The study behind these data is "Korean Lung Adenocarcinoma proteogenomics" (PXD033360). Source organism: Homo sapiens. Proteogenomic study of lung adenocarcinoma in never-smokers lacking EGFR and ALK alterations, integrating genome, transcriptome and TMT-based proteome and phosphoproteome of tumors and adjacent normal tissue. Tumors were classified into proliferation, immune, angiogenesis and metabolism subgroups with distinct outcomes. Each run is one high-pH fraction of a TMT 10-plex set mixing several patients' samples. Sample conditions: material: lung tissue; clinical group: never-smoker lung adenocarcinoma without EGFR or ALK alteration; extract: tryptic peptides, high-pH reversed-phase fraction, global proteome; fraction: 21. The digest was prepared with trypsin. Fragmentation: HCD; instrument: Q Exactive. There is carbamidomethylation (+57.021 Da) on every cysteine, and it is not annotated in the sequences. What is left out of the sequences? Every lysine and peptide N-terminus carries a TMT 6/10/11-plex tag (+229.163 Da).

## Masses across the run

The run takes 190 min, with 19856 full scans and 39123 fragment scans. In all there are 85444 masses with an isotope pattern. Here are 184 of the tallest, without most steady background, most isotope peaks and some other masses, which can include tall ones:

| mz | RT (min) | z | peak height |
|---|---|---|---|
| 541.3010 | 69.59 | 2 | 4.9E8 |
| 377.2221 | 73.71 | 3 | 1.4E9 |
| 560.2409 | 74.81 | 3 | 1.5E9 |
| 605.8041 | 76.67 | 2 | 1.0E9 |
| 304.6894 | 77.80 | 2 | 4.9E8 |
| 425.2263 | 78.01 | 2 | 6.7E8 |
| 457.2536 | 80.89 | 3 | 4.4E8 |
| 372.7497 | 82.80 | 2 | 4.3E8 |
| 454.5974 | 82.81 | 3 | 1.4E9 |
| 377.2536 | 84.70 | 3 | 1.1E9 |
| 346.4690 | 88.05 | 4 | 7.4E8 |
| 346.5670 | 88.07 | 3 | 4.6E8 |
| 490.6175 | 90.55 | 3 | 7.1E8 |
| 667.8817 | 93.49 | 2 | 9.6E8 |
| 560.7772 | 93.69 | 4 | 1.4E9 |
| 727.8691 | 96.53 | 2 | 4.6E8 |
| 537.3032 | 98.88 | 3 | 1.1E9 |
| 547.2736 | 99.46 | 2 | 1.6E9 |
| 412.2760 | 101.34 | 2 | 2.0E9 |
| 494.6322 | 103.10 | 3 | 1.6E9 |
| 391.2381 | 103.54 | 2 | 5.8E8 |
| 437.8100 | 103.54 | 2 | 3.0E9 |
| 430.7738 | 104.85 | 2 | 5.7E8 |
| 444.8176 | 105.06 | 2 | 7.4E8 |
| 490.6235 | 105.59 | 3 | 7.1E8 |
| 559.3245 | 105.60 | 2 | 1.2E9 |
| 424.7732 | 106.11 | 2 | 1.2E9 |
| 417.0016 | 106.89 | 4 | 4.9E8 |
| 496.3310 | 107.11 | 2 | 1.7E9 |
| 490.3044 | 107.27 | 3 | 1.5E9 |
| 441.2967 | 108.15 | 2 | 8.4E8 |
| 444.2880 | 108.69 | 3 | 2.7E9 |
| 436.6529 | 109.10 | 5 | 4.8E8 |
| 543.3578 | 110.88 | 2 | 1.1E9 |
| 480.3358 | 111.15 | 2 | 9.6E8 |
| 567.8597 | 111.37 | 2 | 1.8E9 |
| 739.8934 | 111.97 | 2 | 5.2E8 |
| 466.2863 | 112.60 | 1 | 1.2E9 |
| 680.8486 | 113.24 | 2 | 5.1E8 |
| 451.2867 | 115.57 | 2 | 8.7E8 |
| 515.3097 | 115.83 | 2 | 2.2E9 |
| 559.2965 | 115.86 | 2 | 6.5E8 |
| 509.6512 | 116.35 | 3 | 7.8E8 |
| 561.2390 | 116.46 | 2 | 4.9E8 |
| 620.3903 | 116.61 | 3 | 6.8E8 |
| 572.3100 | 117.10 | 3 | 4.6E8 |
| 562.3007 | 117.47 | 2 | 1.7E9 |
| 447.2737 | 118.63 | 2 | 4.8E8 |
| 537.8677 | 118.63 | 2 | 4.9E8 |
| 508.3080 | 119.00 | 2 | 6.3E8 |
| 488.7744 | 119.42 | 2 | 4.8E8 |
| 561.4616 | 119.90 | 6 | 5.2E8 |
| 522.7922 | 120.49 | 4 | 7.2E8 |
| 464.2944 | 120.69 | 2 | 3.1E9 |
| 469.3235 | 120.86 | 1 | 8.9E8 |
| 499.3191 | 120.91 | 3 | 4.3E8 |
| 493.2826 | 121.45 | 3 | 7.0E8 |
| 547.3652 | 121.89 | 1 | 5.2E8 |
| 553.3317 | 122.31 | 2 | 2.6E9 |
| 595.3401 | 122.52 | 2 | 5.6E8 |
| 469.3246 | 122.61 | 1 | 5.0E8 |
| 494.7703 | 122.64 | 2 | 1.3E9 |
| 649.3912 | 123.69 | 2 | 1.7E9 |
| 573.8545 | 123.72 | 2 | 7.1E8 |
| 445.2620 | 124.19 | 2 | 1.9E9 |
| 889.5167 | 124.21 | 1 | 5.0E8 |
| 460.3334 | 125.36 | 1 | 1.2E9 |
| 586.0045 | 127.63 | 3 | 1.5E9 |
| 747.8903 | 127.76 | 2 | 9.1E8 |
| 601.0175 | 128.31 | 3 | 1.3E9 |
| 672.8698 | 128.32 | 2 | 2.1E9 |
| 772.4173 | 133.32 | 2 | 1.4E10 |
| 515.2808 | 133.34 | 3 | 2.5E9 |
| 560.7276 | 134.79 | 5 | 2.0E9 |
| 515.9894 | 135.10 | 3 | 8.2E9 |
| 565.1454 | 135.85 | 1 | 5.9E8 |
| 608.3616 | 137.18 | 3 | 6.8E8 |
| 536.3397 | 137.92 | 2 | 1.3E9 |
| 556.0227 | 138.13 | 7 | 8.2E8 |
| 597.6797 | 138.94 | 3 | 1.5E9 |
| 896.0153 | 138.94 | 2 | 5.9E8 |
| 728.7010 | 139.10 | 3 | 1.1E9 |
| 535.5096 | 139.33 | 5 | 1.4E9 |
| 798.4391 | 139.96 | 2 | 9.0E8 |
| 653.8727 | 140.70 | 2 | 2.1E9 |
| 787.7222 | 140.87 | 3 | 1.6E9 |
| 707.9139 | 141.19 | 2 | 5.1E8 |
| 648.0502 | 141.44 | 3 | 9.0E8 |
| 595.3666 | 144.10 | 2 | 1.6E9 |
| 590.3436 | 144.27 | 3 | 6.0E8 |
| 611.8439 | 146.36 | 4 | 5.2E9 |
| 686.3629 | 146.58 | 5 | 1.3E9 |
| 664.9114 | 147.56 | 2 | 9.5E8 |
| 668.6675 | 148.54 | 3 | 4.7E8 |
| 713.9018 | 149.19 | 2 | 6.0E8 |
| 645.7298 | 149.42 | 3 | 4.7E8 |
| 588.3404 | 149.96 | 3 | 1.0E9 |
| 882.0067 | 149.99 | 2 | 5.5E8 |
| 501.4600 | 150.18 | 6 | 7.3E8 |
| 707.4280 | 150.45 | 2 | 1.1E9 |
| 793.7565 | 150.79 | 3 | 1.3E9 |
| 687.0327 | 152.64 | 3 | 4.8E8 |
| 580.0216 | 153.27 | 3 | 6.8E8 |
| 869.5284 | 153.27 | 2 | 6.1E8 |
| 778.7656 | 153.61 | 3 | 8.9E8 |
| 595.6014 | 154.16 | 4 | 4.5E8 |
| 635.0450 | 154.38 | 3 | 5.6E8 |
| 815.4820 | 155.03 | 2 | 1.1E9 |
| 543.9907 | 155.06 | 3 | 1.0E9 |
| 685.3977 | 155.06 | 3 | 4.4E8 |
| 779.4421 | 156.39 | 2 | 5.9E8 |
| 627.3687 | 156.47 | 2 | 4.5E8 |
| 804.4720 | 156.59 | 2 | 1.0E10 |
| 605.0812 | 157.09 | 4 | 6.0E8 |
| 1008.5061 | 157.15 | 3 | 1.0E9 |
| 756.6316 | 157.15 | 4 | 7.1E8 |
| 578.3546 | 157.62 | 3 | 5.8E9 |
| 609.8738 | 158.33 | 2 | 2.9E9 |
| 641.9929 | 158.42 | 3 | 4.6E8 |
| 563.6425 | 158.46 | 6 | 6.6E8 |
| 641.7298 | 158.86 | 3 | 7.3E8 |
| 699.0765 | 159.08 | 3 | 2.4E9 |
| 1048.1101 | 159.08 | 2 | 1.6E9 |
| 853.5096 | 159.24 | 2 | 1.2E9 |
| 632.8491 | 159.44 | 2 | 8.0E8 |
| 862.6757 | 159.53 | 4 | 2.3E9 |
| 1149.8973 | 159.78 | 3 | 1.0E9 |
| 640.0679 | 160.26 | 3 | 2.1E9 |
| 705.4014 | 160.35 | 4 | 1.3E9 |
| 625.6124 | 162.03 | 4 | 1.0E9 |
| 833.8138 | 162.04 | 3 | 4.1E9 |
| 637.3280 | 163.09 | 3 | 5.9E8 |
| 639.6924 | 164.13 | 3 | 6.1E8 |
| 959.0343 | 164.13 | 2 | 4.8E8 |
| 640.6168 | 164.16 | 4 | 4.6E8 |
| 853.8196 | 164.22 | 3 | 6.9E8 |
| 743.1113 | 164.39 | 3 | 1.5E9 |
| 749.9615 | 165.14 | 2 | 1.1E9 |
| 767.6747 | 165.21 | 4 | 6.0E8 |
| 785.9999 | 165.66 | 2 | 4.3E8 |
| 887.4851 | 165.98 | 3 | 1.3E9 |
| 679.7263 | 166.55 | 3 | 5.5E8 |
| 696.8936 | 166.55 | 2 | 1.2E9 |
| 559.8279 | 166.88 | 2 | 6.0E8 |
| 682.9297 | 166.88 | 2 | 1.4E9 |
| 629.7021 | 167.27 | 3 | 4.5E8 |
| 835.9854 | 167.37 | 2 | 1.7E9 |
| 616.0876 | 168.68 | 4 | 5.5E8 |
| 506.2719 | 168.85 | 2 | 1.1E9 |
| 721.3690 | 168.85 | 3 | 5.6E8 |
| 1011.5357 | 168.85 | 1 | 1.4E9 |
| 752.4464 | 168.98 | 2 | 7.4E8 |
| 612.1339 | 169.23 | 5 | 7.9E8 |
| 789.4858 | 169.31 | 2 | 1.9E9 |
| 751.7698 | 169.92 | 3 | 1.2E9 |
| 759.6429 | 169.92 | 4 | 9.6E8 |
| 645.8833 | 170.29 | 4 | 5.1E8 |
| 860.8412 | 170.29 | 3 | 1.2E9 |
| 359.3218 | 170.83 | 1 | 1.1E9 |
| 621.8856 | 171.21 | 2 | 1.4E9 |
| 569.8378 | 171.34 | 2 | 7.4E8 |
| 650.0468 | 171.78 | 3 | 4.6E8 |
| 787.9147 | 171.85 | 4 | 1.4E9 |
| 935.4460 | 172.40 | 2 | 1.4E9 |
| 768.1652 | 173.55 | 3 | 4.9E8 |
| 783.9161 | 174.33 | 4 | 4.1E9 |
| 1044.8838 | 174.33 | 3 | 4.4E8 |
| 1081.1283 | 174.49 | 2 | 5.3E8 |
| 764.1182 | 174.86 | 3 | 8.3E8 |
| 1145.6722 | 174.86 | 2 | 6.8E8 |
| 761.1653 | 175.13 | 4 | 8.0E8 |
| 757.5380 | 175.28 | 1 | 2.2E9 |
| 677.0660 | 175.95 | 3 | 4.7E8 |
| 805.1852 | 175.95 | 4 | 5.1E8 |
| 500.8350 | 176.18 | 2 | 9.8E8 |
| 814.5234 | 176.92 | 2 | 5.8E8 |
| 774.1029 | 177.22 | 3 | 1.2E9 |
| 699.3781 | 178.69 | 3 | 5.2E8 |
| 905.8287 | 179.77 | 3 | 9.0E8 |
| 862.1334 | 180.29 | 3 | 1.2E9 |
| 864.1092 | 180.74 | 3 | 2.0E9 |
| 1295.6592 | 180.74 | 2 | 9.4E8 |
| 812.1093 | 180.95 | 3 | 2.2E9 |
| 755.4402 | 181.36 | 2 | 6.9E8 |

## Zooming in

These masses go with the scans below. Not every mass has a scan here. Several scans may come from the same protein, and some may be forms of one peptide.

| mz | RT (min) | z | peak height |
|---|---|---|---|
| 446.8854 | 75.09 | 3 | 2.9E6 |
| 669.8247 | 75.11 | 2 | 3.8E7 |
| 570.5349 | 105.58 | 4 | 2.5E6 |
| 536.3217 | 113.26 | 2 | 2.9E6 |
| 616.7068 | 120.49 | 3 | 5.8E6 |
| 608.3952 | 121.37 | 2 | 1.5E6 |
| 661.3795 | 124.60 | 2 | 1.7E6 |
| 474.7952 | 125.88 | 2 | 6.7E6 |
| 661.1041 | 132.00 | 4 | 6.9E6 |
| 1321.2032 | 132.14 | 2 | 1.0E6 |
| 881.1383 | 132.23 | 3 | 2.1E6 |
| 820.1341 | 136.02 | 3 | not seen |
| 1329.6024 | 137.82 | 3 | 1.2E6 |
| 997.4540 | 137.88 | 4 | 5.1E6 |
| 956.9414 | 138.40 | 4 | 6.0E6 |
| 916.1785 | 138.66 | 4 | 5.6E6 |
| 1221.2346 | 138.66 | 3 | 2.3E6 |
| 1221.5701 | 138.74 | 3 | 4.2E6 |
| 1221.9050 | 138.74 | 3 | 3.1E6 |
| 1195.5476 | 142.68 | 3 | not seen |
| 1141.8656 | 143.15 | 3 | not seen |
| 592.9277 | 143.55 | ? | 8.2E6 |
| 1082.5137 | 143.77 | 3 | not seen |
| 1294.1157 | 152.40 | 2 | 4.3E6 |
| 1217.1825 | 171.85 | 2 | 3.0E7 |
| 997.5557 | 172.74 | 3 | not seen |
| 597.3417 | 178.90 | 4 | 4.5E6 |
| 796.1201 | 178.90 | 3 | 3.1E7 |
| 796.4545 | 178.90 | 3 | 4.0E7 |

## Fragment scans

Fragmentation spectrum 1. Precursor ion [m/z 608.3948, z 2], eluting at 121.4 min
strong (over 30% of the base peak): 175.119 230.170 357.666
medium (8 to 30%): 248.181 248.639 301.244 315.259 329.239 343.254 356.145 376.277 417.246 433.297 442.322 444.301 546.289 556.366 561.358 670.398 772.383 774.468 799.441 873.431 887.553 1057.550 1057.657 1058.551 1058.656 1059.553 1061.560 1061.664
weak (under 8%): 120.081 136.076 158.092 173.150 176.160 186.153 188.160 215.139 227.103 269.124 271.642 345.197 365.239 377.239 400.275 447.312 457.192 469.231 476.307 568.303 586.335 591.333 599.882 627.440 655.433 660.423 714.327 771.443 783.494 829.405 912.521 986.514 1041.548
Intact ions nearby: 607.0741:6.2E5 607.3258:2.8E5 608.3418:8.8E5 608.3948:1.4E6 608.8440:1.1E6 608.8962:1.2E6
Proposed sequence: VLNVQGK
Match confidence: 95%
Protein: Probable helicase with zinc finger domain (HELZ, P42694)
Ion assignments: cleaved tag at 230.170, y2 at 433.297, b1 at 329.239, b3 at 556.366, y1 at 376.277, a1 at 301.244, y6 at 887.553, y3 at 561.358, b2 at 442.322, y5 at 774.468, y4 at 660.423, b4 at 655.433, precursor-NH3++ at 599.882, b5 at 783.494, a4 at 627.440
Looks chimeric with: LTPEELER (2+, m/z 608.34): y1 at 175.119, y3 at 417.246, b2 at 444.301, y4 at 546.289, b4 at 670.398, y6 at 772.383, b5 at 799.441, y7 at 873.431, b6 at 912.521

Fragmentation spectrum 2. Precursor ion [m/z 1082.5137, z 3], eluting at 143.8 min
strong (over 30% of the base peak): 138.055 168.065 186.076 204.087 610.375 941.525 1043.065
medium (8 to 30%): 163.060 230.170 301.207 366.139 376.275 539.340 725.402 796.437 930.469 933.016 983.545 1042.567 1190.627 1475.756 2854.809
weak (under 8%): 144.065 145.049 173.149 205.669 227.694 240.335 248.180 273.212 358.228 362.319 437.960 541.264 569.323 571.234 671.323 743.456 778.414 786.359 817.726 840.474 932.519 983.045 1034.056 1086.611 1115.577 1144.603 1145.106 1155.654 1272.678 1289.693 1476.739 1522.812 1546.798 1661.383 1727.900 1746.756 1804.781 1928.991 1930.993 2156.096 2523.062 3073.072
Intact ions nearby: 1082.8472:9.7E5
Proposed sequence: AGPNGTLFVADAYK carrying about 1362 Da of N-glycan of unsettled composition, taking the precursor as the M+1 isotope peak
Match confidence: 90%
Protein: Adipocyte plasma membrane-associated protein (APMAP, Q9HDC9)
Ion assignments: ox HexNAc at 204.087, ox HexNAc fragment at 138.055, Y1++ at 1043.065, ox HexNAc-2H2O at 168.065, y3 at 610.375, Y0++ at 941.525, ox HexNAc-H2O at 186.076, y1 at 376.275, cleaved tag at 230.170, y2 at 539.340, y5 at 796.437, y4 at 725.402, y7 at 1042.567, ox HexHexNAc at 366.139, b1 at 301.207, b2 at 358.228, Y2++ isotope at 1145.106, ox HexNAc fragment at 144.065, y8 at 1155.654, b9 at 1086.611, b4 at 569.323, Y2++ at 1144.603, b11 at 1272.678, a1 at 273.212, b7 at 840.474

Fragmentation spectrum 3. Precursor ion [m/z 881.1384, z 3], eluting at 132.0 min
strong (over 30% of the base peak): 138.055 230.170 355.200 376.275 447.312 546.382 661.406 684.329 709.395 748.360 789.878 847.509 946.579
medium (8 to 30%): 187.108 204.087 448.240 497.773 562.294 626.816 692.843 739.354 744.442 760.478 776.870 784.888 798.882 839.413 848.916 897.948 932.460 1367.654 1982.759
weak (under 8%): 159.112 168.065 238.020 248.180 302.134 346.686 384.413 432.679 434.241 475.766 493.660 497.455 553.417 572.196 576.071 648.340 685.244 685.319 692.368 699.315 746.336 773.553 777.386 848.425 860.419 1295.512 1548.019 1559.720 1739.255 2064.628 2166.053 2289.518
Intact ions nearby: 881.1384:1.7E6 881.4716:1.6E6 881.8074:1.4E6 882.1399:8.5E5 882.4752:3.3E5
Proposed sequence: RAHDWVEEDQTVVSVDVAK
Match confidence: 99%
Protein: Protein NOXP20 (FAM114A1, Q8IWE2)
Ion assignments: b9++ at 684.329, b11-H2O++ at 789.878, y6 at 847.509, y2 at 447.312, y3 at 546.382, y4 at 661.406, b4 at 709.395, y1 at 376.275, b4++ at 355.200, b10++ at 748.360, cleaved tag at 230.170, y7 at 946.579, b11++ at 798.882, b7++ at 562.294, b8++ at 626.816, b12-H2O++ at 839.413, b9 at 1367.654, y5 at 760.478, b6++ at 497.773, b5++ at 448.240, b13++ at 897.948, b10-H2O++ at 739.354, internal VS at 187.108, b14-H2O++ at 932.460, b12++ at 848.425, b4-NH3 at 692.368, internal SVD at 302.134, b4-NH3++ at 346.686, internal VS-CO at 159.112

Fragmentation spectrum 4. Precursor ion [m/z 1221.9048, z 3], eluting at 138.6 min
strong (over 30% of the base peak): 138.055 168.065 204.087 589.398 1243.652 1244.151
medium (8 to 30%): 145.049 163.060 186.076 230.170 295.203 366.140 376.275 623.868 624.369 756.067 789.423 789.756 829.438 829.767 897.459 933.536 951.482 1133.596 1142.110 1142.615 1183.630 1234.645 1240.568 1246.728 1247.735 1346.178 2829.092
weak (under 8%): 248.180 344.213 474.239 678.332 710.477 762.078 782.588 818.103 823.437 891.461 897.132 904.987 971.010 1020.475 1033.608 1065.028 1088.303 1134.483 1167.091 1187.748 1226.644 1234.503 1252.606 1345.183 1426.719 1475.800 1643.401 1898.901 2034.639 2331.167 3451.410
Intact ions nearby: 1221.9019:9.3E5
Proposed sequence: N(HexNAc2Hex6)MSFVNDLTVTQDGRK picked at isotope +2
Match confidence: 90%
Protein: Adipocyte plasma membrane-associated protein (APMAP, Q9HDC9)
Ion assignments: ox HexNAc fragment at 138.055, Y1++ isotope at 1244.151, ox HexNAc at 204.087, Y1++ at 1243.652, y3 at 589.398, ox HexNAc-2H2O at 168.065, Y1+++ isotope at 829.767, ox HexNAc-H2O at 186.076, Y0++ isotope at 1142.615, cleaved tag at 230.170, Y2+++ isotope at 897.459, y3++ at 295.203, y9 isotope at 1247.735, Y0++ at 1142.110, y9 at 1246.728, y9++ isotope at 624.369, y6 at 933.536, y1 at 376.275, ox HexHexNAc at 366.140, Y1+++ at 829.438, y9++ at 623.868, Y2+++ at 897.132, Y2++ at 1345.183, y11 at 1475.800, y14++ at 904.987, b1 at 344.213

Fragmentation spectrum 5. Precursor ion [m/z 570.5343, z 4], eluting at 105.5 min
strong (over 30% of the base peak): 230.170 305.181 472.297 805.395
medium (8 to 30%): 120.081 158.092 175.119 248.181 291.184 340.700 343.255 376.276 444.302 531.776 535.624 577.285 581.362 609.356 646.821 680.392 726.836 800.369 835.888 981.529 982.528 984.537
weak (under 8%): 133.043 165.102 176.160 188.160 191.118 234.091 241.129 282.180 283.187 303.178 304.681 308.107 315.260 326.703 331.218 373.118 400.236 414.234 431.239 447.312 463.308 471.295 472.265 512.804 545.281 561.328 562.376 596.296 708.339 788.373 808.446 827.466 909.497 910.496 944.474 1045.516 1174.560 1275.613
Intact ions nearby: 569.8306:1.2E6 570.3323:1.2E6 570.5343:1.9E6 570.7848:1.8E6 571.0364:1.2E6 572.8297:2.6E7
Proposed sequence: LEHAFCTETRPYNQGAR
Match confidence: 99%
Protein: Methylthioribose-1-phosphate isomerase (MRI1, Q9BV20)
Ion assignments: b2 at 472.297, b3++ at 305.181, cleaved tag at 230.170, y7 at 805.395, y12++ at 726.836, b3 at 609.356, Imm-F at 120.081, y13++ at 800.369, y9++ at 531.776, y1 at 175.119, b1 at 343.255, y11++ at 646.821, b4++ at 340.700, a2 at 444.302, y14++ at 835.888, b4 at 680.392, a3 at 581.362, y1-NH3 at 158.092, a1 at 315.260, y10++ at 596.296, Imm-C(cam) at 133.043, y10-NH3 at 1174.560, b5++ at 414.234, y3 at 303.178, y9-NH3 at 1045.516, y6 at 708.339, y5 at 545.281, y8-NH3 at 944.474, internal FC at 308.107, y11-NH3 at 1275.613, y7-NH3 at 788.373, y4 at 431.239, b5 at 827.466

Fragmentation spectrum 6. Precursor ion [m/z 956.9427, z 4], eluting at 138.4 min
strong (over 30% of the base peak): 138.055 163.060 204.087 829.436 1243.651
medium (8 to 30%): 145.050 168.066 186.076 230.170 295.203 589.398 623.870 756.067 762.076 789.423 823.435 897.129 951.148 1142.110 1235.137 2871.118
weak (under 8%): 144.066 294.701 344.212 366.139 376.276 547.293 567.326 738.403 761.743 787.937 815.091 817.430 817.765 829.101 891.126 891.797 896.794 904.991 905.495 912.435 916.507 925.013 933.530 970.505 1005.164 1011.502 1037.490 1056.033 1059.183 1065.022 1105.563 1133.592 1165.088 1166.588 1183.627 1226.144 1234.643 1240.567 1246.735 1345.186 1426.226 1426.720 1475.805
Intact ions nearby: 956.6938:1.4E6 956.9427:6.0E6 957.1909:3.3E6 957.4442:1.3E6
Proposed sequence: N(HexNAc2Hex7)MSFVNDLTVTQDGRK picked at isotope +1
Match confidence: 90%
Protein: Adipocyte plasma membrane-associated protein (APMAP, Q9HDC9)
Ion assignments: Y1+++ at 829.436, ox HexNAc fragment at 138.055, ox HexNAc at 204.087, Y1++ at 1243.651, ox HexNAc-2H2O at 168.066, Y2+++ at 897.129, y3++ at 295.203, y9++ at 623.870, ox HexNAc-H2O at 186.076, y3 at 589.398, cleaved tag at 230.170, Y0++ at 1142.110, Y3+++ at 951.148, Y0+++ isotope at 762.076, y1 at 376.276, y9 at 1246.735, y6 at 933.530, ox HexNAc fragment at 144.066, Y4+++ at 1005.164, Y0+++ at 761.743, Y3++ isotope at 1426.720, ox HexHexNAc at 366.139, y8++ at 567.326, y11++ at 738.403, y14++ isotope at 905.495, Y2++ at 1345.186, y12++ at 787.937, y14++ at 904.991, y11 at 1475.805, b1 at 344.212, y6-NH3 at 916.507, y15++ at 970.505, b7 at 1037.490, Y3++ at 1426.226, Y5+++ at 1059.183

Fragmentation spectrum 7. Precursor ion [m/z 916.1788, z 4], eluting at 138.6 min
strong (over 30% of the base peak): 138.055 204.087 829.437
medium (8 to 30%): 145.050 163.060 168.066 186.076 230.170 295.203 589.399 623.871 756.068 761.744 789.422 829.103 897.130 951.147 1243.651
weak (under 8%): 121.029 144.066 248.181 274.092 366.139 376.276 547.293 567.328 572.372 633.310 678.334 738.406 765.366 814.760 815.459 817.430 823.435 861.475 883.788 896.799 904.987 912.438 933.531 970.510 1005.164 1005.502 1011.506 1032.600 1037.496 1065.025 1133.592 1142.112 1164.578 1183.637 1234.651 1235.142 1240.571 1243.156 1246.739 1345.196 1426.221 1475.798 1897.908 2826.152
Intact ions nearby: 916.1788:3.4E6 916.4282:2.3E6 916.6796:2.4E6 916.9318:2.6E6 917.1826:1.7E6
Proposed sequence: N(HexNAc2Hex6)MSFVNDLTVTQDGRK
Match confidence: 90%
Protein: Adipocyte plasma membrane-associated protein (APMAP, Q9HDC9)
Ion assignments: Y1+++ at 829.437, ox HexNAc fragment at 138.055, ox HexNAc at 204.087, Y1++ at 1243.651, ox HexNAc-2H2O at 168.066, Y2+++ at 897.130, ox HexNAc-H2O at 186.076, y9++ at 623.871, y3++ at 295.203, cleaved tag at 230.170, Y0+++ at 761.744, y3 at 589.399, Y3+++ at 951.147, ox HexHexNAc at 366.139, Y0++ at 1142.112, y1 at 376.276, y11++ at 738.406, y6 at 933.531, y9 at 1246.739, ox HexNAc fragment at 144.066, y14++ at 904.987, Y4+++ isotope at 1005.502, y8++ at 567.328, b7 at 1037.496, y3-NH3 at 572.372, Y2++ at 1345.196, y13++ at 861.475, y15++ at 970.510, y7 at 1032.600, y11 at 1475.798, Y3++ at 1426.221, y5-NH3 at 815.459, Y4+++ at 1005.164

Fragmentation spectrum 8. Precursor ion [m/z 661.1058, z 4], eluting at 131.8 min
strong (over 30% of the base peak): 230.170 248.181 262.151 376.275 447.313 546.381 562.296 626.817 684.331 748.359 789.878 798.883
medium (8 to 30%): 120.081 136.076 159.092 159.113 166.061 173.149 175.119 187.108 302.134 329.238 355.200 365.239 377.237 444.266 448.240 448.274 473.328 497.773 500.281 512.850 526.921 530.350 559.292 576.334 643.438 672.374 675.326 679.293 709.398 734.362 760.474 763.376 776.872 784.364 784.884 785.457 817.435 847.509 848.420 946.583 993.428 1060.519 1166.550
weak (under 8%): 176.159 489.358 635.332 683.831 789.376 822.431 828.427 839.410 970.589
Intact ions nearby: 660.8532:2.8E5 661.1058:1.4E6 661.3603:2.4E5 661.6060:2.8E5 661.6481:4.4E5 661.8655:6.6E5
The same neutral mass as scan 3, in a different charge state and at about the same time. Recurring here: that scan's b11++, b12++, y1, y2, y3, y5, y6 and y7.
Proposed sequence: RAHDWVEEDQTVVSVDVAK
Match confidence: 99%
Protein: Protein NOXP20 (FAM114A1, Q8IWE2)
Ion assignments: cleaved tag at 230.170, y2 at 447.313, b9++ at 684.331, y1 at 376.275, b11-H2O++ at 789.878, b10++ at 748.359, b11++ at 798.883, b7++ at 562.296, y3 at 546.381, b8++ at 626.817, b4++ at 355.200, b5++ at 448.240, b4 at 709.398, internal VS at 187.108, b6++ at 497.773, y6 at 847.509, internal VS-CO at 159.113, Imm-W at 159.092, y7 at 946.583, internal SVD at 302.134, y5 at 760.474, b9-H2O++ at 675.326, b12++ at 848.420, b12-H2O++ at 839.410

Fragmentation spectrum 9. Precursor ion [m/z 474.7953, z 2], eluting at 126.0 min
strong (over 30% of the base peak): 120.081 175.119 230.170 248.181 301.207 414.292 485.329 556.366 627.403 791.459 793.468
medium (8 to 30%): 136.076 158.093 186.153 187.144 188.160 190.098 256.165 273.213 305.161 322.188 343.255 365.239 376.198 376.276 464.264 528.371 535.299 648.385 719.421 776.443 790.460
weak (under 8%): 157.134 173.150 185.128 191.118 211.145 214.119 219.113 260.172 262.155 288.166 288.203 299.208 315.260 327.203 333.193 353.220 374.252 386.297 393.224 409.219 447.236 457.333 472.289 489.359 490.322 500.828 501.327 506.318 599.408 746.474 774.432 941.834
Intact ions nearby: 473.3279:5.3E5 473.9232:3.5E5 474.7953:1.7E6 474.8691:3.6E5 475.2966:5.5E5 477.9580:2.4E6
Proposed sequence: ALAAAFR
Match confidence: 99%
Protein: Matrix metalloproteinase-23 (MMP23B, O75900)
Ion assignments: cleaved tag at 230.170, b4 at 556.366, y1 at 175.119, Imm-F at 120.081, b3 at 485.329, b5 at 627.403, b2 at 414.292, b1 at 301.207, y1-NH3 at 158.093, y2-NH3 at 305.161, y6 at 648.385, a1 at 273.213, y5 at 535.299, internal LAA at 256.165, a4 at 528.371, y4 at 464.264, y2 at 322.188, y3-NH3 at 376.198, a2 at 386.297, a3 at 457.333, internal LA at 185.128, a5 at 599.408, internal LAAA at 327.203, internal AF-CO at 191.118, internal AAA at 214.119, internal LA-CO at 157.134, y3 at 393.224, internal AF at 219.113, y4-NH3 at 447.236

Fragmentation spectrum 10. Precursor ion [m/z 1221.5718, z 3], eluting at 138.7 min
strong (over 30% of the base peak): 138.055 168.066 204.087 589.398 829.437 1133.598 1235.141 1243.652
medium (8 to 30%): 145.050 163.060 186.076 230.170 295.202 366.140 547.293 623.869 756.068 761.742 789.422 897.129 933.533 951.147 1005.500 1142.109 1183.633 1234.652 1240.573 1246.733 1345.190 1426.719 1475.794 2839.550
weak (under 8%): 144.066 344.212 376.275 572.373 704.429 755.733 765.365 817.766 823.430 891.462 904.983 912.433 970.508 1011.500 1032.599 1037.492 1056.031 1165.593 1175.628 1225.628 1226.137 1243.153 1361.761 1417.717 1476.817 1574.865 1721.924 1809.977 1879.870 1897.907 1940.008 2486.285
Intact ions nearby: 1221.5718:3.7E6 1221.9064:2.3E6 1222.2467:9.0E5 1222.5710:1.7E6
Proposed sequence: N(HexNAc2Hex6)MSFVNDLTVTQDGRK picked at isotope +1
Match confidence: 90%
Protein: Adipocyte plasma membrane-associated protein (APMAP, Q9HDC9)
Ion assignments: ox HexNAc fragment at 138.055, Y1++ at 1243.652, ox HexNAc at 204.087, y3 at 589.398, ox HexNAc-2H2O at 168.066, Y1+++ at 829.437, Y0++ at 1142.109, Y2+++ at 897.129, y9++ at 623.869, ox HexNAc-H2O at 186.076, y9 at 1246.733, y3++ at 295.202, cleaved tag at 230.170, Y2++ at 1345.190, y11 at 1475.794, ox HexHexNAc at 366.140, Y3+++ at 951.147, y6 at 933.533, Y0+++ at 761.742, Y1 at 2486.285, b7 at 1037.492, ox HexNAc fragment at 144.066, y1 at 376.275, b1 at 344.212, y7 at 1032.599, y15 at 1940.008, y3-NH3 at 572.373, y12 at 1574.865, y4 at 704.429, y10 at 1361.761, y13 at 1721.924, y15++ at 970.508, y14++ at 904.983

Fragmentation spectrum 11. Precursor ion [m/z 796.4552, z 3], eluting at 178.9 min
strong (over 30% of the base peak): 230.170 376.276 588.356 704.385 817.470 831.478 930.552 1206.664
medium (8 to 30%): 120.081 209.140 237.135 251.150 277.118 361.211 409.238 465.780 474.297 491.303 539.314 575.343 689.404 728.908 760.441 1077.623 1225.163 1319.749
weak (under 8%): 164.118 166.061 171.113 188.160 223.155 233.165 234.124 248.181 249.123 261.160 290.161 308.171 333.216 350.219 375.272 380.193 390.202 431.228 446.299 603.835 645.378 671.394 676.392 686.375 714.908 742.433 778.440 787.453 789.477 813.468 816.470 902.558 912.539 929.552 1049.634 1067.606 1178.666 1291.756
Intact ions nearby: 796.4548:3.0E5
Proposed sequence: MLTELLFELHVAATPDK picked at isotope +1
Match confidence: 99%
Protein: Protein NOXP20 (FAM114A1, Q8IWE2)
Ion assignments: b6 at 930.552, b5 at 817.470, y3 at 588.356, y1 at 376.276, b8 at 1206.664, y6 at 831.478, b4 at 704.385, cleaved tag at 230.170, Imm-F at 120.081, b7 at 1077.623, b9 at 1319.749, y4 at 689.404, y5 at 760.441, y7++ at 465.780, internal FE at 277.118, b1 at 361.211, internal HV-CO at 209.140, b10++ at 728.908, internal HV at 237.135, b2 at 474.297, b3 at 575.343, y2 at 491.303, internal LH at 251.150, y6-H2O at 813.468, b11++ at 778.440, a5 at 789.477, internal LH-CO at 223.155, y8 at 1067.606, internal ELH at 380.193, internal LHV at 350.219, internal LFE at 390.202, a1 at 333.216, a7 at 1049.634, a4 at 676.392, b6-H2O at 912.539, a8 at 1178.666, internal HVA at 308.171, a6 at 902.558, y5-H2O at 742.433, y4-H2O at 671.394, b4-H2O at 686.375, internal LF-CO at 233.165, internal LF at 261.160, internal FE-CO at 249.123, internal VA at 171.113, a9 at 1291.756, a2 at 446.299

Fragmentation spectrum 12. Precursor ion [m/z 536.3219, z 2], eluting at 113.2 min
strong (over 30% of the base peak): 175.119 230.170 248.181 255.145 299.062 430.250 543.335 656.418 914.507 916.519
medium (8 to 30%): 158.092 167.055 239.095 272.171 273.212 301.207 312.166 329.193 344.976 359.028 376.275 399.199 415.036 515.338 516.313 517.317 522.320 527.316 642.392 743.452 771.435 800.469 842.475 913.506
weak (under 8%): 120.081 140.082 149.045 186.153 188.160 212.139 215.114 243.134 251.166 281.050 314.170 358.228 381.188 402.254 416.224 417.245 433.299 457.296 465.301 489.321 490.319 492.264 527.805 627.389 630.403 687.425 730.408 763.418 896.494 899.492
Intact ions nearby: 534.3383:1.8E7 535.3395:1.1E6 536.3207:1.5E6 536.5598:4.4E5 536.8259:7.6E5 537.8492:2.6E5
Proposed sequence: AELISGPR
Match confidence: 99%
Protein: Vitamin K-dependent gamma-carboxylase (GGCX, P38435)
Ion assignments: cleaved tag at 230.170, b3 at 543.335, b2 at 430.250, y1 at 175.119, y2-NH3 at 255.145, b4 at 656.418, y6 at 642.392, y3-NH3 at 312.166, y4-NH3 at 399.199, y1-NH3 at 158.092, b5 at 743.452, y7 at 771.435, b6 at 800.469, a3 at 515.338, precursor-H2O++ at 527.316, b1 at 301.207, y2 at 272.171, a1 at 273.212, y3 at 329.193, a2 at 402.254, precursor-NH3++ at 527.805, y4 at 416.224

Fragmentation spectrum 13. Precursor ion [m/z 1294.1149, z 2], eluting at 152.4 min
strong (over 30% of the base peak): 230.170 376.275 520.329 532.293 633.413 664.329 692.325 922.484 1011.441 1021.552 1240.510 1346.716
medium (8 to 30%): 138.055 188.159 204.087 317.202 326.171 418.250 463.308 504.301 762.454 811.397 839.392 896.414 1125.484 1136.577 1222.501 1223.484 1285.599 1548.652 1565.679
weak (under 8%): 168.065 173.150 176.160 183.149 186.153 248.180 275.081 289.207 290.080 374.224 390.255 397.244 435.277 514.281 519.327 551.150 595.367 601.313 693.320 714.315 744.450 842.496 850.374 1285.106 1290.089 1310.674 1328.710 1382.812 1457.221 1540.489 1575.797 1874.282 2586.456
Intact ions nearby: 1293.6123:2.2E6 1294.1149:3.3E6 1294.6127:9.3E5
Proposed sequence: STNCFGDNDPIDVCEIGSK picked at isotope +1
Match confidence: 99%
Protein: Inorganic pyrophosphatase 2, mitochondrial (PPA2, Q9H2U2)
Ion assignments: b9 at 1240.510, cleaved tag at 230.170, y3 at 520.329, y10 at 1346.716, b7 at 1011.441, y1 at 376.275, y7 at 1021.552, y4 at 633.413, y6 at 922.484, b4 at 692.325, a4 at 664.329, b3 at 532.293, a5 at 811.397, y2 at 463.308, b5 at 839.392, b2 at 418.250, y5 at 762.454, y8 at 1136.577, b12 at 1565.679, internal DPI at 326.171, b8 at 1125.484, b6 at 896.414, b1 at 317.202, b9-NH3 at 1223.484, b9-H2O at 1222.501, a3 at 504.301, precursor-NH3++ isotope at 1285.599, b12-NH3 at 1548.652, y10-H2O at 1328.710, precursor-NH3++ at 1285.106, a2 at 390.255, y12 at 1575.797, a1 at 289.207, y5-H2O at 744.450, internal PIDVCE at 714.315, internal CE at 290.080, internal NC at 275.081, b3-H2O at 514.281

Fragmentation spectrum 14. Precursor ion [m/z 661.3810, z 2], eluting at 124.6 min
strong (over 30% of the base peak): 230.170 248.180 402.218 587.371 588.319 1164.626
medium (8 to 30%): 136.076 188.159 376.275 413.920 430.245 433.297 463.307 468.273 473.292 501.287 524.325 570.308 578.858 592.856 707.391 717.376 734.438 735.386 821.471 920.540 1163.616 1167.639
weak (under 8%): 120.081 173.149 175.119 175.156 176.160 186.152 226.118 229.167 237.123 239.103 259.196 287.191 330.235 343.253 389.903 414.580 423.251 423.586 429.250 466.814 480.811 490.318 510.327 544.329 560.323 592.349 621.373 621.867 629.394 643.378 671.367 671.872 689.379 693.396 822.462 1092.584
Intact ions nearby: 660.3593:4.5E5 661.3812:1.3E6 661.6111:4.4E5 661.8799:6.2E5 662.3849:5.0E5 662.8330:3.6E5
Proposed sequence: GDVSFPGGK
Match confidence: 99%
Protein: Mitochondrial coenzyme A diphosphatase NUDT8 (NUDT8, Q8WV74)
Ion assignments: y4 at 587.371, cleaved tag at 230.170, b2 at 402.218, b4 at 588.319, b5 at 735.386, y1 at 376.275, a5 at 707.391, b3 at 501.287, y5 at 734.438, y6 at 821.471, b5-H2O at 717.376, y7 at 920.540, b4-H2O at 570.308, y2 at 433.297, a3 at 473.292, y3 at 490.318, Imm-F at 120.081, a1 at 259.196, a4 at 560.323, b1 at 287.191

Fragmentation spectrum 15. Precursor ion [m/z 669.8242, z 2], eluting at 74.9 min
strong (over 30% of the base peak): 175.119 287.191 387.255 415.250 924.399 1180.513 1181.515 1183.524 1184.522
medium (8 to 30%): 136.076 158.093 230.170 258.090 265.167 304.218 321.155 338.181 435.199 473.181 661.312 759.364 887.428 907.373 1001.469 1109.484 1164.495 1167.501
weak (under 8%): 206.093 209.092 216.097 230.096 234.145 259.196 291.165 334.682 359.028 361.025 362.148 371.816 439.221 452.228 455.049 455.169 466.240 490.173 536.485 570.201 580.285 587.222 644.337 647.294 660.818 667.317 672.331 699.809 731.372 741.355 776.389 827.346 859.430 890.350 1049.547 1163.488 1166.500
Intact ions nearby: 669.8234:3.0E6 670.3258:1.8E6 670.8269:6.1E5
Proposed sequence: GQPCSQNYR
Match confidence: 99%
Protein: Inorganic pyrophosphatase 2, mitochondrial (PPA2, Q9H2U2)
Ion assignments: b2 at 415.250, a2 at 387.255, y7 at 924.399, b1 at 287.191, y1 at 175.119, cleaved tag at 230.170, b7 at 1001.469, b5 at 759.364, precursor-NH3++ at 661.312, Imm-Y at 136.076, b6 at 887.428, y3-NH3 at 435.199, y7-NH3 at 907.373, y2 at 338.181, internal PC at 258.090, internal QPCS at 473.181, y2-NH3 at 321.155, y1-NH3 at 158.093, precursor-H2O++ at 660.818, b4 at 672.331, a4 at 644.337, internal PCSQN at 587.222, internal SQ at 216.097, y5 at 667.317, a5 at 731.372, a6 at 859.430, y6 at 827.346, y3 at 452.228, b5-H2O at 741.355, a1 at 259.196, y4 at 580.285, internal CSQN at 490.173, internal PC-CO at 230.096

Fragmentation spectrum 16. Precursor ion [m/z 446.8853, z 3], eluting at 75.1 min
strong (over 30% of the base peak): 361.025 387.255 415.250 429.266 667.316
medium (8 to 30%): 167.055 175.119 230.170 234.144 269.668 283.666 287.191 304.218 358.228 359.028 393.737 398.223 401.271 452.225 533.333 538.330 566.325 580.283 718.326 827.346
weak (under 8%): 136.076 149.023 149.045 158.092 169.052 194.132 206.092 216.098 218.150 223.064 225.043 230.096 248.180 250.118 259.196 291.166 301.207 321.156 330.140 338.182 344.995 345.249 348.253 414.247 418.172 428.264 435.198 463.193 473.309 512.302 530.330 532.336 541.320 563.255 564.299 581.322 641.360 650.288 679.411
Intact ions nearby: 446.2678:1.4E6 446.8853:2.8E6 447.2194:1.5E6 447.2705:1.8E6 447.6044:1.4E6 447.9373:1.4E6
Same neutral mass as scan 15, at another charge and at about the same time. Recurring here: that scan's b1, b2, y1, y2, y3, y4, y5 and y6.
Proposed sequence: GQPCSQNYR
Match confidence: 99%
Protein: Inorganic pyrophosphatase 2, mitochondrial (PPA2, Q9H2U2)
Ion assignments: b2 at 415.250, y5 at 667.316, a2 at 387.255, b1 at 287.191, b2-NH3 at 398.223, y1 at 175.119, cleaved tag at 230.170, y3 at 452.225, y4 at 580.283, y6 at 827.346, y2 at 338.182, y4-NH3 at 563.255, y1-NH3 at 158.092, y3-NH3 at 435.198, internal SQ at 216.098, Imm-Y at 136.076, a1 at 259.196, b3 at 512.302, y2-NH3 at 321.156, y5-NH3 at 650.288, internal SQN at 330.140

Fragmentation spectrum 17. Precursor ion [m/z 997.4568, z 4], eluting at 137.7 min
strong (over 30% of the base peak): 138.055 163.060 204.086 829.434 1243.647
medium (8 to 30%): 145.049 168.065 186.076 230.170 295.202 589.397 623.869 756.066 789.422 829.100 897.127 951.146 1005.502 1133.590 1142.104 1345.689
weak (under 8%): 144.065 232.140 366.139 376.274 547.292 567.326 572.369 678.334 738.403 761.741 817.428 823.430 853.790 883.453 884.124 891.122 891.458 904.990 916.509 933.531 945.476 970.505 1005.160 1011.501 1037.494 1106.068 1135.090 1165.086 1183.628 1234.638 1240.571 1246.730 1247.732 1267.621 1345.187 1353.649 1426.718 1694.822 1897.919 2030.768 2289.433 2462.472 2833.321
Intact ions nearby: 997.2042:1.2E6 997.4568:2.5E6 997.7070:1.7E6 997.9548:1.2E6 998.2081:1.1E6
Proposed sequence: N(HexNAc2Hex8)MSFVNDLTVTQDGRK picked at isotope +1
Match confidence: 90%
Protein: Adipocyte plasma membrane-associated protein (APMAP, Q9HDC9)
Ion assignments: Y1+++ at 829.434, ox HexNAc at 204.086, ox HexNAc fragment at 138.055, Y1++ at 1243.647, ox HexNAc-2H2O at 168.065, Y2+++ at 897.127, y3++ at 295.202, y9++ at 623.869, ox HexNAc-H2O at 186.076, y3 at 589.397, cleaved tag at 230.170, Y4+++ isotope at 1005.502, Y3+++ at 951.146, Y0++ at 1142.104, Y2++ isotope at 1345.689, Y0+++ at 761.741, y1 at 376.274, ox HexHexNAc at 366.139, ox HexNAc fragment at 144.065, y6 at 933.531, Y4+++ at 1005.160, Y2++ at 1345.187, y8++ at 567.326, y15++ at 970.505, y9 isotope at 1247.732, y14++ at 904.990, y9 at 1246.730, y11++ at 738.403, b15-H2O++ at 945.476, b13 at 1694.822, y6-NH3 at 916.509, y3-NH3 at 572.369, b7 at 1037.494

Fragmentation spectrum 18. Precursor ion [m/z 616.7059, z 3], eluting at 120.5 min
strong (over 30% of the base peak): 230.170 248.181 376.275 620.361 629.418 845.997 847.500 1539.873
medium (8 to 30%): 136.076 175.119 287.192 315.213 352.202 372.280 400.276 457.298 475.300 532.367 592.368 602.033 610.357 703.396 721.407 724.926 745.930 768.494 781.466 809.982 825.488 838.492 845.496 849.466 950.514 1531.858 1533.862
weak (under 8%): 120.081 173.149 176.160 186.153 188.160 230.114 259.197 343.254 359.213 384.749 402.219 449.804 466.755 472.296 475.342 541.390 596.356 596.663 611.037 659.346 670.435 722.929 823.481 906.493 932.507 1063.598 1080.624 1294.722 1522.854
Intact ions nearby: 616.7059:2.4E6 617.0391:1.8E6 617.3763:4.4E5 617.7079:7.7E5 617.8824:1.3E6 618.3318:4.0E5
Proposed sequence: GLGYTQTLRPGVK
Match confidence: 99%
Protein: Non-selective voltage-gated ion channel VDAC3 (VDAC3, Q9Y277)
Ion assignments: cleaved tag at 230.170, y4 at 629.418, y1 at 376.275, b4 at 620.361, b3 at 457.298, y11++ at 724.926, y3 at 532.367, b9++ at 610.357, b1 at 287.192, b5 at 721.407, b7 at 950.514, b6 at 849.466, y5-NH3 at 768.494, a2 at 372.280, Imm-Y at 136.076, a4 at 592.368, b2 at 400.276, y4++ at 315.213, y12++ at 781.466, b5-H2O at 703.396, y2 at 475.342, b8 at 1063.598, y5-NH3++ at 384.749, b7-H2O at 932.507, y6++ at 449.804, precursor-NH3+++ at 611.037, internal TQ at 230.114, a1 at 259.197

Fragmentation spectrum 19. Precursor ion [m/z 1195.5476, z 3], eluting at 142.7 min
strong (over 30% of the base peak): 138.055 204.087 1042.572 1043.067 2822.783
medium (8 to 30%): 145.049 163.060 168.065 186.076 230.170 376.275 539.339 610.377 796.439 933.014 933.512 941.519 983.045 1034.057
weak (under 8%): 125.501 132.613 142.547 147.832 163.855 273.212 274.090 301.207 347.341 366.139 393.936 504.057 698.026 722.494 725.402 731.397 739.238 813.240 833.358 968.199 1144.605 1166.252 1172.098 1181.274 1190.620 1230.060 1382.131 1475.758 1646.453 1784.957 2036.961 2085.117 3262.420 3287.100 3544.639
Proposed sequence: AGPN(HexNAc2Hex8)GTLFVADAYK
Match confidence: 90%
Protein: Adipocyte plasma membrane-associated protein (APMAP, Q9HDC9)
Ion assignments: Y1++ at 1043.067, ox HexNAc at 204.087, ox HexNAc fragment at 138.055, y7 at 1042.572, ox HexNAc-2H2O at 168.065, y3 at 610.377, Y0++ at 941.519, cleaved tag at 230.170, y5 at 796.439, ox HexNAc-H2O at 186.076, y2 at 539.339, y1 at 376.275, ox HexHexNAc at 366.139, y4 at 725.402, Y2++ at 1144.605, Y1 at 2085.117, b1 at 301.207, a1 at 273.212

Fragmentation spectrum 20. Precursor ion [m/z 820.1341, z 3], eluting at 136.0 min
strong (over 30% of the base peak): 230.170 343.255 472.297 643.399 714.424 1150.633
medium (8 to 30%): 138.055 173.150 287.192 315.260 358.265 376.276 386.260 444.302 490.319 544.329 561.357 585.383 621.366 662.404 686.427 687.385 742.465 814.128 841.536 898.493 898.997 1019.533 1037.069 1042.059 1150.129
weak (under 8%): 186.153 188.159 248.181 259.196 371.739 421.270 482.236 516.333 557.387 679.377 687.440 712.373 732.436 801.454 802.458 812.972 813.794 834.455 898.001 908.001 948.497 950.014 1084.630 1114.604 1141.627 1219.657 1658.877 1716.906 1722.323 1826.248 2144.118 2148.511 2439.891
Proposed sequence: GVSAVVVGADRVVANGDTANK picked at isotope +1
Match confidence: 99%
Protein: Methylthioribose-1-phosphate isomerase (MRI1, Q9BV20)
Ion assignments: cleaved tag at 230.170, b5 at 643.399, y4 at 662.404, y16-H2O++ at 898.997, y11++ at 687.385, b6 at 742.465, b4 at 544.329, b17++ at 898.493, b2 at 386.260, precursor-NH3+++ at 814.128, y1 at 376.276, b7 at 841.536, y2 at 490.319, a2 at 358.265, b1 at 287.192, y8 at 1019.533, y3 at 561.357, b10 at 1084.630, y6 at 834.455, y7 at 948.497, a4 at 516.333, precursor-H2O+++ at 813.794, y16++ at 908.001, a1 at 259.196

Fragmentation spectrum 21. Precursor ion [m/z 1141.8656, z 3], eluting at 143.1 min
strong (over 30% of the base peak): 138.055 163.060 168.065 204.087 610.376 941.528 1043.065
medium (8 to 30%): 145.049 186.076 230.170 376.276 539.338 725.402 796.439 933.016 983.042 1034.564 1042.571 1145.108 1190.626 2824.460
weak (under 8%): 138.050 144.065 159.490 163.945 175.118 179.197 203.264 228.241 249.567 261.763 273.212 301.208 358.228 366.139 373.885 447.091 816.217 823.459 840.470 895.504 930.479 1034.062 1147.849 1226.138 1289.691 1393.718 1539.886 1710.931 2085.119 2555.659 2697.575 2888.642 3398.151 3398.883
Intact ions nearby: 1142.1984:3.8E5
Proposed sequence: AGPN(HexNAc2Hex7)GTLFVADAYK picked at isotope +1
Match confidence: 90%
Protein: Adipocyte plasma membrane-associated protein (APMAP, Q9HDC9)
Ion assignments: ox HexNAc at 204.087, Y1++ at 1043.065, ox HexNAc fragment at 138.055, ox HexNAc-2H2O at 168.065, y3 at 610.376, Y0++ at 941.528, cleaved tag at 230.170, y1 at 376.276, ox HexNAc-H2O at 186.076, y5 at 796.439, y4 at 725.402, y2 at 539.338, y7 at 1042.571, y6 at 895.504, Y1 at 2085.119, ox HexNAc fragment at 144.065, a1 at 273.212, b2 at 358.228, ox HexHexNAc at 366.139, b7 at 840.470, b1 at 301.208, b7-NH3 at 823.459

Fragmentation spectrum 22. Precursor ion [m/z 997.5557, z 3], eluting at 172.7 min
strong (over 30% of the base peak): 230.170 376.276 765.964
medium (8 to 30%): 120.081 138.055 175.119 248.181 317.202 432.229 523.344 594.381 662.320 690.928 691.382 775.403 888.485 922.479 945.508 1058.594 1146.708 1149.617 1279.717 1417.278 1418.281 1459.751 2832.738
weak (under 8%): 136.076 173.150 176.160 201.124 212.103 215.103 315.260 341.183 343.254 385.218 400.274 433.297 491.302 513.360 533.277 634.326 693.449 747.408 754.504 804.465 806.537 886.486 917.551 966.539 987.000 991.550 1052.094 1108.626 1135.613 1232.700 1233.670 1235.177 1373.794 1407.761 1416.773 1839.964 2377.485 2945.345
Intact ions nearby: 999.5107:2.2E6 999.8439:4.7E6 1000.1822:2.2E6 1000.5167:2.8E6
Proposed sequence: SDTELLGLSAQDLRDPGSVIVAFK picked at isotope +1
Match confidence: 99%
Protein: Lysine-specific demethylase 5C (KDM5C, P41229)
Ion assignments: cleaved tag at 230.170, y1 at 376.276, y12++ at 765.964, b2 at 432.229, b4 at 662.320, b5 at 775.403, b6 at 888.485, b15++ at 922.479, y9 at 1146.708, y3 at 594.381, b8 at 1058.594, b7 at 945.508, y2 at 523.344, b1 at 317.202, Imm-F at 120.081, y22++ at 1279.717, b12 at 1459.751, y5 at 806.537, precursor-NH3+++ at 991.550, a4 at 634.326, internal DLR at 385.218, y4 at 693.449, a5 at 747.408, internal PGSV at 341.183, y16++ at 966.539, b3 at 533.277, internal LS at 201.124

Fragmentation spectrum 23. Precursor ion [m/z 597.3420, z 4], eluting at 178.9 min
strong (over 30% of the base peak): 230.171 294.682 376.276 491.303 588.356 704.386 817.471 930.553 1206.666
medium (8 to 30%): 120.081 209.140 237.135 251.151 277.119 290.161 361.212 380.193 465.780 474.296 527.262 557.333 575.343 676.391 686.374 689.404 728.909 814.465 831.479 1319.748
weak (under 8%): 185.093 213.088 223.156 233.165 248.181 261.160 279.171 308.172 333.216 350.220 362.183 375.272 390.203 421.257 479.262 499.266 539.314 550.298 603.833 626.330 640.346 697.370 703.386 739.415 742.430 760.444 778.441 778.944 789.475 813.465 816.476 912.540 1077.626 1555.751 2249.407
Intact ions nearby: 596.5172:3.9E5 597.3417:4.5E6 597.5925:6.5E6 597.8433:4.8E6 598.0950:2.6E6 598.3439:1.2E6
Proposed sequence: MLTELLFELHVAATPDK
Match confidence: 99%
Protein: Protein NOXP20 (FAM114A1, Q8IWE2)
Ion assignments: b4 at 704.386, y1 at 376.276, y2 at 491.303, y3 at 588.356, b5 at 817.471, y3++ at 294.682, b6 at 930.553, cleaved tag at 230.171, b8 at 1206.666, b3 at 575.343, Imm-F at 120.081, b1 at 361.212, b2 at 474.296, b9 at 1319.748, b10++ at 728.909, b3-H2O at 557.333, internal FELH at 527.262, a4 at 676.391, internal HV at 237.135, internal ELH at 380.193, internal FE at 277.119, y6 at 831.479, internal HV-CO at 209.140, y7++ at 465.780, internal LH at 251.151, b4-H2O at 686.374, y4 at 689.404, y6-H2O at 813.465, b7 at 1077.626, internal LFE at 390.203, y5 at 760.444, b6-H2O at 912.540, internal LHV at 350.220, internal LH-CO at 223.156, y5-H2O at 742.430, internal PD-CO at 185.093, internal LF at 261.160, internal ELH-H2O at 362.183, internal LHVA at 421.257, internal HVA at 308.172, a1 at 333.216, b11++ at 778.441, internal ELHV at 479.262, internal LF-CO at 233.165, a5 at 789.475, internal PD at 213.088

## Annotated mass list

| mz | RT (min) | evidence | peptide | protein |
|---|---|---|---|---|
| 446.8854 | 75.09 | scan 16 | GQPCSQNYR | PPA2 |
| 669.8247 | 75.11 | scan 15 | GQPCSQNYR | PPA2 |
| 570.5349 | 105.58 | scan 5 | LEHAFCTETRPYNQGAR | MRI1 |
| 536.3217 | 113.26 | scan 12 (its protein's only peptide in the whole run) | AELISGPR | GGCX (rests on one peptide) |
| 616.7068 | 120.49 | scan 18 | GLGYTQTLRPGVK | VDAC3 |
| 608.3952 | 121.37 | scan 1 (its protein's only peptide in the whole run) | VLNVQGK | HELZ (rests on one peptide) |
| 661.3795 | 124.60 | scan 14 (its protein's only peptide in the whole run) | GDVSFPGGK | NUDT8 (rests on one peptide) |
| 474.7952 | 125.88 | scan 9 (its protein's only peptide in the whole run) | ALAAAFR | MMP23B (rests on one peptide) |
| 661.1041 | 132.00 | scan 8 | RAHDWVEEDQTVVSVDVAK | FAM114A1 |
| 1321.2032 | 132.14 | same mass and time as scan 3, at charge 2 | RAHDWVEEDQTVVSVDVAK | FAM114A1 |
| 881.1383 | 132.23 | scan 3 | RAHDWVEEDQTVVSVDVAK | FAM114A1 |
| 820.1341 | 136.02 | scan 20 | GVSAVVVGADRVVANGDTANK picked at isotope +1 | MRI1 |
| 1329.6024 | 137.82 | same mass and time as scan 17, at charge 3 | N(HexNAc2Hex8)MSFVNDLTVTQDGRK picked at isotope +1 | APMAP |
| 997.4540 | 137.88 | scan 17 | N(HexNAc2Hex8)MSFVNDLTVTQDGRK picked at isotope +1 | APMAP |
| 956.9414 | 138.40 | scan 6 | N(HexNAc2Hex7)MSFVNDLTVTQDGRK picked at isotope +1 | APMAP |
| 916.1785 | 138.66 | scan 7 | N(HexNAc2Hex6)MSFVNDLTVTQDGRK | APMAP |
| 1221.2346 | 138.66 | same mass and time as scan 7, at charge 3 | N(HexNAc2Hex6)MSFVNDLTVTQDGRK | APMAP |
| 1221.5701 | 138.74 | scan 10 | N(HexNAc2Hex6)MSFVNDLTVTQDGRK picked at isotope +1 | APMAP |
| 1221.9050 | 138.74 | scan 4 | N(HexNAc2Hex6)MSFVNDLTVTQDGRK picked at isotope +2 | APMAP |
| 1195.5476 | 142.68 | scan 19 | AGPN(HexNAc2Hex8)GTLFVADAYK | APMAP |
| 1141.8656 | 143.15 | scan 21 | AGPN(HexNAc2Hex7)GTLFVADAYK picked at isotope +1 | APMAP |
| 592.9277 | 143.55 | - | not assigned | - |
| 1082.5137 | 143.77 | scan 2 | AGPNGTLFVADAYK carrying about 1362 Da of N-glycan of unsettled composition, taking the precursor as the M+1 isotope peak | APMAP |
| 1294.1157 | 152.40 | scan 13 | STNCFGDNDPIDVCEIGSK picked at isotope +1 | PPA2 |
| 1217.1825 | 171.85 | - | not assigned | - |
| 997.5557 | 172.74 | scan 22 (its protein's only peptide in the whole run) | SDTELLGLSAQDLRDPGSVIVAFK picked at isotope +1 | KDM5C (rests on one peptide) |
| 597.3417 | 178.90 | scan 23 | MLTELLFELHVAATPDK | FAM114A1 |
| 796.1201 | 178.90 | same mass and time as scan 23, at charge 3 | MLTELLFELHVAATPDK | FAM114A1 |
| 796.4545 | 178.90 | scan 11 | MLTELLFELHVAATPDK picked at isotope +1 | FAM114A1 |

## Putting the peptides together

- Scans 2, 4, 6, 7, 10, 17, 19 and 21: 2 peptides of Adipocyte plasma membrane-associated protein (APMAP, Q9HDC9). These scans cover residues 157-170 and 196-211 of its 416 residues.
- Scans 3, 8, 11 and 23: 2 peptides of Protein NOXP20 (FAM114A1, Q8IWE2). These scans cover residues 368-384 and 391-409 of its 563 residues.
- Scans 5 and 20: 2 peptides of Methylthioribose-1-phosphate isomerase (MRI1, Q9BV20). These scans cover residues 194-210 and 239-259 of its 369 residues.
- Scans 13, 15 and 16: 2 peptides of Inorganic pyrophosphatase 2, mitochondrial (PPA2, Q9H2U2). These scans cover residues 41-49 and 158-176 of its 334 residues.